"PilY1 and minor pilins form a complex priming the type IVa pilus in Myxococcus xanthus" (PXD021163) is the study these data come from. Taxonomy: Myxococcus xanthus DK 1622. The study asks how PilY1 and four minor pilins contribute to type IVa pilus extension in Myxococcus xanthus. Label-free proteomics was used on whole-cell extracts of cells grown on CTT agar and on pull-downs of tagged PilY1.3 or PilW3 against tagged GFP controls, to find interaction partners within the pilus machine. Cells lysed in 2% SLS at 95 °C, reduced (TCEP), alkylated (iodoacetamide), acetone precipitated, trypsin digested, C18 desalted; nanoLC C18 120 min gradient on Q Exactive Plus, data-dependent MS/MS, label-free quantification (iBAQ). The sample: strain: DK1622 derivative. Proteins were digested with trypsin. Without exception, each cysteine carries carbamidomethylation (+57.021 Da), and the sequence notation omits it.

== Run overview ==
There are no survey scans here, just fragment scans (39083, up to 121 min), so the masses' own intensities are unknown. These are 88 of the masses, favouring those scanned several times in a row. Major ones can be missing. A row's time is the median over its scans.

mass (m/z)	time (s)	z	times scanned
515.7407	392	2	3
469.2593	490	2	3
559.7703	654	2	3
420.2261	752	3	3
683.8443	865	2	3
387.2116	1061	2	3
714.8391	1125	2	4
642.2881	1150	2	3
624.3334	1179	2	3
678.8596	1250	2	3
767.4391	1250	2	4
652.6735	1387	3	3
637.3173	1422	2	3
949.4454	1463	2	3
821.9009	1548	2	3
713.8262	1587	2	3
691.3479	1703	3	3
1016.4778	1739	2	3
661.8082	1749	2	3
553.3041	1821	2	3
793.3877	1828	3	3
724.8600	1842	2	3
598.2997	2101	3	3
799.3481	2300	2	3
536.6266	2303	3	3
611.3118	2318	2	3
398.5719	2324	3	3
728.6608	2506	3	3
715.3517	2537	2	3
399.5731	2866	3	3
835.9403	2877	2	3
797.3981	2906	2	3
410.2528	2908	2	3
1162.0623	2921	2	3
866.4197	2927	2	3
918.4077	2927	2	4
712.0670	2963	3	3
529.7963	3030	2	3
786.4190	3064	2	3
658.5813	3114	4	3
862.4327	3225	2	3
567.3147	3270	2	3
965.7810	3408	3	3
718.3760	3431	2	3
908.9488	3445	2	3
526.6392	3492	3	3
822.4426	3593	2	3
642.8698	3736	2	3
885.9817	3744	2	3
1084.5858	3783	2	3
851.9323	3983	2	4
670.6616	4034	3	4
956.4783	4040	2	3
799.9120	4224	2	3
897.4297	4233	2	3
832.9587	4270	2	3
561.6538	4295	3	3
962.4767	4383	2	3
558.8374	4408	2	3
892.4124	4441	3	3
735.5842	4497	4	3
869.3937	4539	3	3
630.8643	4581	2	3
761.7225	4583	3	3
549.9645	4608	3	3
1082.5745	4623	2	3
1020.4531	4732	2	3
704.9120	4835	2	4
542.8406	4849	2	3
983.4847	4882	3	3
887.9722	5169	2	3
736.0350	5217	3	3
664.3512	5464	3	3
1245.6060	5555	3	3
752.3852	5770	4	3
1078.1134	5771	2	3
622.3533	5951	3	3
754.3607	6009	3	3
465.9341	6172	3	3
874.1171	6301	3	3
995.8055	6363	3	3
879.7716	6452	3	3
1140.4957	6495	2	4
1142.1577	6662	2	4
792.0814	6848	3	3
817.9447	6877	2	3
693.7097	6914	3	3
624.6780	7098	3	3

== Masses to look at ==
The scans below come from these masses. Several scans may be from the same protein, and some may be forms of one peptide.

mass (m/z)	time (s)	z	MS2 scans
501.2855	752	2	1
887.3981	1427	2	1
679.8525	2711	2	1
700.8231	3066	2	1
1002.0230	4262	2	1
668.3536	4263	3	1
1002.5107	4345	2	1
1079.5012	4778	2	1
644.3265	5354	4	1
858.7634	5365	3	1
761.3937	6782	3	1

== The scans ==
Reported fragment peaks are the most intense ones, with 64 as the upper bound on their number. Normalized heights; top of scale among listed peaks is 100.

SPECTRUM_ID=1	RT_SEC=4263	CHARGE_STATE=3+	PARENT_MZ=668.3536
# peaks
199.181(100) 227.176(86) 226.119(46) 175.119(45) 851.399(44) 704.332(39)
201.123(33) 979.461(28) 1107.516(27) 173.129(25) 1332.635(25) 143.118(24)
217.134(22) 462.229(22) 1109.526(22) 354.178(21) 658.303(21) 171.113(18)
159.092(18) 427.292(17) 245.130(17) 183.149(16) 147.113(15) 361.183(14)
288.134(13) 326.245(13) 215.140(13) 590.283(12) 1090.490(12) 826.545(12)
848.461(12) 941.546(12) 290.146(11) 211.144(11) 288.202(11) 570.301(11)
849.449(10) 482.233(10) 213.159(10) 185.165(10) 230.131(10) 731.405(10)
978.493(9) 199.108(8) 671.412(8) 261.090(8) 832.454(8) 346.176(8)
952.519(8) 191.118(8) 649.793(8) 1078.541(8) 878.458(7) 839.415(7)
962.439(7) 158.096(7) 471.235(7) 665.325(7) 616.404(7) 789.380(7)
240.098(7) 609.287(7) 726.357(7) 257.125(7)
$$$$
Peak labels:
171.113 int. TP-CO
173.129 int. VT-CO
175.119 y1+
185.165 int. LV-CO
199.108 int. TP
199.181 a2+
201.123 int. VT
213.159 int. LV
217.134 int. PF-CO
226.119 int. PQ
227.176 b2+
245.130 int. PF
257.125 int. QQ
290.146 y2+
326.245 b3+
346.176 int. TPF
354.178 int. PQQ
361.183 y3+
427.292 b4+
462.229 y4+
482.233 int. PQQQ
609.287 y10-H2O++
658.303 y11-NH3++
671.412 b6+
704.332 y6+
726.357 int. PFPQQQ
851.399 y7+
962.439 y8-NH3+
979.461 y8+
1090.490 y9-NH3+
1107.516 y9+
1332.635 y11+
Putative IDs:
1. LLVTPFPQQQFNQTADR 0.90

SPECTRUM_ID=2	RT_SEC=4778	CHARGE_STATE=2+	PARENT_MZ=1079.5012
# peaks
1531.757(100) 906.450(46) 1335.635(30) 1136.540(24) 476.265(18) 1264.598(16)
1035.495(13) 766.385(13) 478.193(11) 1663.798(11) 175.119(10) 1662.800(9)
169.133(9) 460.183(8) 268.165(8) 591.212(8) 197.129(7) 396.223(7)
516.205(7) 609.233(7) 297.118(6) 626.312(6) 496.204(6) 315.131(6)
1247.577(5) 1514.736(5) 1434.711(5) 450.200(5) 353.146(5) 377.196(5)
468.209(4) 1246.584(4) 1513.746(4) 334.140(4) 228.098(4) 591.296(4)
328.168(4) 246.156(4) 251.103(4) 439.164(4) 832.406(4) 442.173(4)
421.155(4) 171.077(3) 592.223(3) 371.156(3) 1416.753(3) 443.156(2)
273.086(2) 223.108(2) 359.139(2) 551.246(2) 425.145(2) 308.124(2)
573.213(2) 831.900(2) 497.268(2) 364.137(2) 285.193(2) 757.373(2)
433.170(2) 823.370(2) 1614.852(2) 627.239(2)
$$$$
Peak labels:
169.133 int. PV-CO
175.119 y1+
197.129 int. PV
223.108 int. SY-CO
228.098 b3-H2O+
246.156 y2+
251.103 int. SY
268.165 int. PVA
315.131 b4-H2O+
328.168 int. MPV
334.140 int. FAD
377.196 y3+
396.223 int. PVAQ
468.209 a5+
476.265 y4+
478.193 b5-H2O+
496.204 b5+
591.296 y5+
609.233 b6-H2O+
626.312 int. PVAQTE
627.239 b6+
757.373 y14-H2O++
766.385 y14++
823.370 b8+
831.900 y15++
832.406 y15++ isotope
906.450 y8+
1035.495 y9+
1136.540 y10+
1246.584 y11-H2O+
1247.577 y11-NH3+
1264.598 y11+
1335.635 y12+
1434.711 y13+
1513.746 y14-H2O+
1514.736 y14-NH3+
1531.757 y14+
1662.800 y15+
1663.798 y15+ isotope
Putative IDs:
1. GSTSYMPVAQTEPFADVMAR 0.99

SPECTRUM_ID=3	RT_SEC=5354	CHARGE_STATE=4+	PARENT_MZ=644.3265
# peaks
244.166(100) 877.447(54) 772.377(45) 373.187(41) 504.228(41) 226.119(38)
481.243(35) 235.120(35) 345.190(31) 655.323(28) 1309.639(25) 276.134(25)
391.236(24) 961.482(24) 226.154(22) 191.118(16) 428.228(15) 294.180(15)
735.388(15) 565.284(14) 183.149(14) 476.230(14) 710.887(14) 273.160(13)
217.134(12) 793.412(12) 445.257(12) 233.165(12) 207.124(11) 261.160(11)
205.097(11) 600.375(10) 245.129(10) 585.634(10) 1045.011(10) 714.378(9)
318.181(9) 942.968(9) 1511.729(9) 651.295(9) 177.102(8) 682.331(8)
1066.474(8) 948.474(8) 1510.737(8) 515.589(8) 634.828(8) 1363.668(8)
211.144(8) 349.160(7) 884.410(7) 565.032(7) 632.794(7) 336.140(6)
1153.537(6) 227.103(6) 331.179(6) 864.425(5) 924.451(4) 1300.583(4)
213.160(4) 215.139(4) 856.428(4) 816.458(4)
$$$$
Peak labels:
226.119 int. PAG
226.154 y2-H2O+
244.166 y2+
276.134 int. AGF
318.181 b3+
336.140 int. GFM
349.160 int. HPN
373.187 int. FPAG
391.236 y3+
445.257 int. PLPH
481.243 y9++
504.228 int. PAGFM
565.032 y21++++
565.284 y21++++ isotope
655.323 y12++
735.388 y7+
772.377 y14++
864.425 y8+
877.447 y16++
942.968 y17++
961.482 y9+
1045.011 y19++
1309.639 y12+
Putative IDs:
1. GLFPAGFMPLPHPNHPEGGMVFPK 0.90

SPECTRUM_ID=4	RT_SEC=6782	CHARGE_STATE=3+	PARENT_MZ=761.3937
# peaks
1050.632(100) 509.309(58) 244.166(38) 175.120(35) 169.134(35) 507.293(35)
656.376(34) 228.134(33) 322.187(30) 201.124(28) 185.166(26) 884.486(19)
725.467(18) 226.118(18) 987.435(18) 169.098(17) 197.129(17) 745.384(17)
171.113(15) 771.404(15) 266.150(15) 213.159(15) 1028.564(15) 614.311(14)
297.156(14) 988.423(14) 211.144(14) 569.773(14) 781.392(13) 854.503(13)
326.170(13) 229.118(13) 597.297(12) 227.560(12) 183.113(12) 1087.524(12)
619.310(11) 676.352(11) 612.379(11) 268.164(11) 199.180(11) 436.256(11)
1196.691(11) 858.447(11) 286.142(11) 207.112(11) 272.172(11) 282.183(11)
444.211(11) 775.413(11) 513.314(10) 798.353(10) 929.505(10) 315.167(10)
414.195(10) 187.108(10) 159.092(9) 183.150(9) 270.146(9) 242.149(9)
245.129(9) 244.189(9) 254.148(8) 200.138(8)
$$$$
Peak labels:
244.166 y2+
509.309 y5+
656.376 y6+
771.404 y7+
884.486 y8+
987.435 b9+
Putative IDs:
1. GSQVHFMAEVQALLDFPPAPK 0.90

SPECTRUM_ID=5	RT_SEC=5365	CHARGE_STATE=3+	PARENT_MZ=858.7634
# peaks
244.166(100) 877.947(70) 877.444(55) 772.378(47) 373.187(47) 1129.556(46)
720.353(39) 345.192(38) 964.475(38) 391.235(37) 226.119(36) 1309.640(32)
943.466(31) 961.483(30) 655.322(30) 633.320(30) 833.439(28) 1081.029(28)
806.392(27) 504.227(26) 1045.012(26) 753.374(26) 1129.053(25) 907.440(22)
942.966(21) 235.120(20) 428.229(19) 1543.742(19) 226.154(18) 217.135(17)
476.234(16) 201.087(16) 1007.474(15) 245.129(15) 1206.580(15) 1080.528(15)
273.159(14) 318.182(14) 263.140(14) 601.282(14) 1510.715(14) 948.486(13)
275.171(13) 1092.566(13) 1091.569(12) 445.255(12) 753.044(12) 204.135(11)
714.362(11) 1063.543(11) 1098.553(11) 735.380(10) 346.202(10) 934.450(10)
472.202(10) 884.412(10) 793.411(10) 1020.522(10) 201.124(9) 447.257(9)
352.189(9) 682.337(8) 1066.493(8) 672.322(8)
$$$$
Same neutral mass as scan 3, in a different charge state and at about the same time. The peaks in common include that scan's y7+, y9+, y12+, y12++, y14++, y16++, y17++ and y19++.
Peak labels:
226.119 int. PAG
226.154 y2-H2O+
244.166 y2+
318.182 b3+
373.187 int. FPAG
391.235 y3+
445.255 int. PLPH
504.227 int. PAGFM
601.282 int. PAGFMP
655.322 y12++
735.380 y7+
753.044 y21+++
753.374 y21+++ isotope
772.378 y14++
877.444 y16++
877.947 y16++ isotope
934.450 y17-NH3++
942.966 y17++
943.466 y9-H2O+
961.483 y9+
1045.012 y19++
1080.528 y20++
1081.029 y20++ isotope
1098.553 y10+
1129.053 y21++
1129.556 y21++ isotope
1309.640 y12+
1543.742 y14+
Putative IDs:
1. GLFPAGFMPLPHPNHPEGGMVFPK 0.99

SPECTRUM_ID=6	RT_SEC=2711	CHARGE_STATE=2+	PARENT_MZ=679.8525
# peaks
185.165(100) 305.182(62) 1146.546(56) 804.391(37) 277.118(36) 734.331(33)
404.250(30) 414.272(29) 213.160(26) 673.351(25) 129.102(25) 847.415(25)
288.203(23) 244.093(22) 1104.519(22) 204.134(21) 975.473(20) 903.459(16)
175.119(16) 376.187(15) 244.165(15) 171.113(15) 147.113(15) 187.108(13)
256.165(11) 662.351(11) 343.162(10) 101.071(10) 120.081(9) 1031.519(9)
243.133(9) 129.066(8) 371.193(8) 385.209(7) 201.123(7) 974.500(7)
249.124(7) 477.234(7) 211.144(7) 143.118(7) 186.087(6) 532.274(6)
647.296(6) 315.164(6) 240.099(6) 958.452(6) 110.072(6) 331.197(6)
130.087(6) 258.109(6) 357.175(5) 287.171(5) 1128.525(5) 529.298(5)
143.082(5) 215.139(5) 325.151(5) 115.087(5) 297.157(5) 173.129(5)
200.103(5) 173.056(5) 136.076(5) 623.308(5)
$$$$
Peak labels:
129.102 y1-H2O+
130.087 y1-NH3+
147.113 y1+
185.165 a2+
213.160 b2+
244.093 int. N[Deamidated]GA
343.162 int. VN[Deamidated]GA
385.209 b4+
414.272 y4+
529.298 y5+
623.308 y13++
673.351 y7+
804.391 y8+
903.459 y9+
974.500 y10+
1031.519 y11+
1128.525 y12-H2O+
1146.546 y12+
Putative IDs:
1. LVN[Deamidated]GAVMGSDGPIK 0.99

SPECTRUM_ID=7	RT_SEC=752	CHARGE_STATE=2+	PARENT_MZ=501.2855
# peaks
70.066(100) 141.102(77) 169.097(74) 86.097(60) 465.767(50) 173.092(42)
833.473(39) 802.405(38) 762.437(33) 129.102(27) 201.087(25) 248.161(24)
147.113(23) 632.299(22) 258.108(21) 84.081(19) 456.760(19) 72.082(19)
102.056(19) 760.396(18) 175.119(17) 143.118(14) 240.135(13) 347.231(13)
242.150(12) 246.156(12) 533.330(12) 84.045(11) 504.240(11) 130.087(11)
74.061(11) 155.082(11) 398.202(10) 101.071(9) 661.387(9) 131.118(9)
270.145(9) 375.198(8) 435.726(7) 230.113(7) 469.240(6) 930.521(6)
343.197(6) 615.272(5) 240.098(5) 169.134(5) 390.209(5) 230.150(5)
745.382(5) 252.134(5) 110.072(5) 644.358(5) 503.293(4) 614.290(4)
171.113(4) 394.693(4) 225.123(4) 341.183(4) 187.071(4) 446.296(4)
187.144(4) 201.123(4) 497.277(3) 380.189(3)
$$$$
Peak labels:
70.066 imm P
72.082 imm V
74.061 imm T
84.045 imm Q-NH3
84.081 imm K-NH3
101.071 imm Q
129.102 y1-H2O+
130.087 y1-NH3+
141.102 a2+
147.113 y1+
155.082 int. AT-H2O
169.097 b2+
173.092 int. AT
201.123 int. VT
230.113 int. TQ
230.150 y2-H2O+
240.135 b3+
248.161 y2+
252.134 int. PAT-H2O
270.145 int. PAT
341.183 b4+
347.231 y3+
398.202 int. PATQ
446.296 y4+
456.760 y9-H2O++
465.767 y9++
469.240 b5+
533.330 y5+
644.358 y6-NH3+
661.387 y6+
762.437 y7+
833.473 y8+
930.521 y9+
Putative IDs:
1. APATQSVVTK 0.99
Looks chimeric with: AEGLQEEAR, 2+, precursor 501.75. Ions: y1+ 175.119, b2+ 201.087, y2+ 246.156, b3+ 258.108, y3+ 375.198, y4+ 504.240, y5+ 632.299, y6+ 745.382, y7+ 802.405

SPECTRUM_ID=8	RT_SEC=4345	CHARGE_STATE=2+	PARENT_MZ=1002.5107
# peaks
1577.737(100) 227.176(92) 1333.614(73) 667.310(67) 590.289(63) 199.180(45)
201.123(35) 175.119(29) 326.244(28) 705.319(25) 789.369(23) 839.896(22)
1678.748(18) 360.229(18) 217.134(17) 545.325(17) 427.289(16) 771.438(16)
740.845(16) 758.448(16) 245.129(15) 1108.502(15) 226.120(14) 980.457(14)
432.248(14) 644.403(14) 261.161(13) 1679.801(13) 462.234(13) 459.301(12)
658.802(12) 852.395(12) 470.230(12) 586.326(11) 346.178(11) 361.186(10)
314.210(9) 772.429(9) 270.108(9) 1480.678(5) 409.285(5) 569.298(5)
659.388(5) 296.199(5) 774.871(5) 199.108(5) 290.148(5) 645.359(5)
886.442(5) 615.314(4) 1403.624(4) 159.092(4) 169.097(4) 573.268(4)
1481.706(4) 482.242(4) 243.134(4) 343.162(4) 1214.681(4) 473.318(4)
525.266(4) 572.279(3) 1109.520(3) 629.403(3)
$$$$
Relative to scan 1, the neutral mass is about 0.97 Da heavier. The peaks in common include that scan's b2+, b3+, b4+, y1+, y2+, y3+ and y4+. Shifted by that mass: scan 1's y9+ to 1108.502, y11+ to 1333.614.
Peak labels:
175.119 y1+
199.108 int. TP
199.180 a2+
201.123 int. VT
217.134 int. PF-CO
226.120 int. PQ
227.176 b2+
245.129 int. PF
290.148 y2+
296.199 int. LVT-H2O
314.210 int. LVT
326.244 b3+
346.178 int. TPF
361.186 y3+
409.285 b4-H2O+
427.289 b4+
462.234 y4+
572.279 y5-H2O+
573.268 y5-NH3+
590.289 y5+
658.802 y11-NH3++
667.310 y11++
705.319 y6+
740.845 y12++
789.369 y13++
839.896 y14++
852.395 y7+
980.457 y8+
1108.502 y9+
1333.614 y11+
1480.678 y12+
1577.737 y13+
Putative IDs:
1. LLVTPFPQQQFN[Deamidated]QTADR 0.99

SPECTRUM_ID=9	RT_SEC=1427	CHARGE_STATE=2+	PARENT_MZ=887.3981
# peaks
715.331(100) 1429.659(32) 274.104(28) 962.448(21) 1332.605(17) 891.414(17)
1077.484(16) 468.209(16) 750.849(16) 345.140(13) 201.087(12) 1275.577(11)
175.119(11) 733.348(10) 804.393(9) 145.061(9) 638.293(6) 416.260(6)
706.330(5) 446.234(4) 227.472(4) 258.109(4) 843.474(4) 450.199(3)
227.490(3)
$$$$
Peak labels:
145.061 b2+
175.119 y1+
201.087 int. EA
258.109 int. GEA
274.104 b3+
345.140 b4+
446.234 y4+
468.209 int. PGPTD
638.293 y13++
706.330 y15-H2O++
715.331 y15++
733.348 y7+
750.849 y16++
804.393 y8+
891.414 y9+
962.448 y10+
1077.484 y11+
1275.577 y13+
1332.605 y14+
1429.659 y15+
Putative IDs:
1. SGEAPGPTDASAATDEAAR 0.99

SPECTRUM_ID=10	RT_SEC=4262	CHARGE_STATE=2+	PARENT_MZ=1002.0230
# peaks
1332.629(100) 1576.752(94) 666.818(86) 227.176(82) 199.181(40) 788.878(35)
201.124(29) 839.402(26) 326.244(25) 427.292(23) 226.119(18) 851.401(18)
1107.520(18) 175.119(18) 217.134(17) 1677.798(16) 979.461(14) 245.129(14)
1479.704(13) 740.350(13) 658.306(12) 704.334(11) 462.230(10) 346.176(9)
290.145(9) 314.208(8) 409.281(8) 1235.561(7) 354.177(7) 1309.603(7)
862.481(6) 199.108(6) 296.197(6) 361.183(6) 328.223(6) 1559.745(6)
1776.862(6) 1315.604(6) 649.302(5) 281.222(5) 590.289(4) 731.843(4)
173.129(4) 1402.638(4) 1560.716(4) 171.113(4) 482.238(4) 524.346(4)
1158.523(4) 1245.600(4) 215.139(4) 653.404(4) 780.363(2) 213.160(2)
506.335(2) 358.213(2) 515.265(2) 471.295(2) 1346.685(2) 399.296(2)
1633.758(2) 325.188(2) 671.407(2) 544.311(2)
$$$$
Same neutral mass as scan 1, in a different charge state and at about the same time. Recurring here: scan 1's y2+, y3+, y4+, y6+, y7+, y8+, y9+ and y11+.
Peak labels:
171.113 int. TP-CO
173.129 int. VT-CO
175.119 y1+
199.108 int. TP
199.181 a2+
201.124 int. VT
213.160 int. LV
217.134 int. PF-CO
226.119 int. PQ
227.176 b2+
245.129 int. PF
290.145 y2+
296.197 int. LVT-H2O
314.208 int. LVT
326.244 b3+
346.176 int. TPF
354.177 int. PQQ
361.183 y3+
399.296 a4+
409.281 b4-H2O+
427.292 b4+
462.230 y4+
482.238 int. PQQQ
506.335 b5-H2O+
524.346 b5+
590.289 y5+
653.404 b6-H2O+
658.306 y11-NH3++
666.818 y11++
671.407 b6+
704.334 y6+
731.843 y12-NH3++
740.350 y12++
780.363 y13-NH3++
788.878 y13++
839.402 y14++
851.401 y7+
979.461 y8+
1107.520 y9+
1315.604 y11-NH3+
1332.629 y11+
1479.704 y12+
1576.752 y13+
1677.798 y14+
1776.862 y15+
Putative IDs:
1. LLVTPFPQQQFNQTADR 0.99

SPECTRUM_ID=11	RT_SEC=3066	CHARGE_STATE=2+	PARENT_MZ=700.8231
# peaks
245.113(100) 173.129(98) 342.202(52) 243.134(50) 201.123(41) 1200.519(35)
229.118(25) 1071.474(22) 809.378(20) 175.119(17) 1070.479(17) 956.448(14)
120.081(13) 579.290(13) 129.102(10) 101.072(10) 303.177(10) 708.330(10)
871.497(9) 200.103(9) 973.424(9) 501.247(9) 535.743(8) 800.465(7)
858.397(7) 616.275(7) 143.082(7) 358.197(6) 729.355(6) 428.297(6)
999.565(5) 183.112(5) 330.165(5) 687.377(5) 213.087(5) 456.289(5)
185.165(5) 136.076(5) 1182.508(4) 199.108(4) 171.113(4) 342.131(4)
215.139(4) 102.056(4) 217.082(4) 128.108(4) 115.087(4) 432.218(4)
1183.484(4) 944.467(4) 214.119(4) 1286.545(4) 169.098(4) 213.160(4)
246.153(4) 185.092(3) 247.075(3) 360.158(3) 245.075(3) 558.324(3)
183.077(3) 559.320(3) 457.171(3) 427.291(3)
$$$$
Peak labels:
101.072 imm Q
102.056 imm E
120.081 imm F
173.129 a2+
175.119 y1+
183.112 b2-H2O+
201.123 b2+
217.082 int. ED-CO
229.118 int. VE
245.075 int. ED
303.177 y2+
330.165 b3+
432.218 y3+
579.290 y4+
708.330 y5+
809.378 y6+
956.448 y7+
1071.474 y8+
1182.508 y9-H2O+
1183.484 y9-NH3+
1200.519 y9+
Putative IDs:
1. TVEDFTEFEQR 0.99

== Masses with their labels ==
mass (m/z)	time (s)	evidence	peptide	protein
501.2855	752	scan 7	APATQSVVTK	Peptidase, M16B family member (Q1CVH3)
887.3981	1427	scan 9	SGEAPGPTDASAATDEAAR	Uncharacterized protein (Q1D525)
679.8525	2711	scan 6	LVN[Deamidated]GAVMGSDGPIK	Cytochrome c (Q1D1C4)
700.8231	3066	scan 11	TVEDFTEFEQR	Cytochrome c (Q1D1C4)
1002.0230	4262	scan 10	LLVTPFPQQQFNQTADR	Cytochrome c (Q1D1C4)
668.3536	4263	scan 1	LLVTPFPQQQFNQTADR	Cytochrome c (Q1D1C4)
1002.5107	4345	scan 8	LLVTPFPQQQFN[Deamidated]QTADR	Cytochrome c (Q1D1C4)
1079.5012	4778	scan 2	GSTSYMPVAQTEPFADVMAR	Cytochrome c (Q1D1C4)
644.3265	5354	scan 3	GLFPAGFMPLPHPNHPEGGMVFPK	Cytochrome c (Q1D1C4)
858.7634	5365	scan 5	GLFPAGFMPLPHPNHPEGGMVFPK	Cytochrome c (Q1D1C4)
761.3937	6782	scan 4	GSQVHFMAEVQALLDFPPAPK	Cytochrome c (Q1D1C4)

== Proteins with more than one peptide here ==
- Scans 1, 2, 3, 4, 5, 6, 8, 10 and 11: 6 peptides of Cytochrome c (MXAN_5402, Q1D1C4). These scans cover residues 34-53, 120-143, 218-234, 295-305, 327-347 and 403-416 of its 468 residues.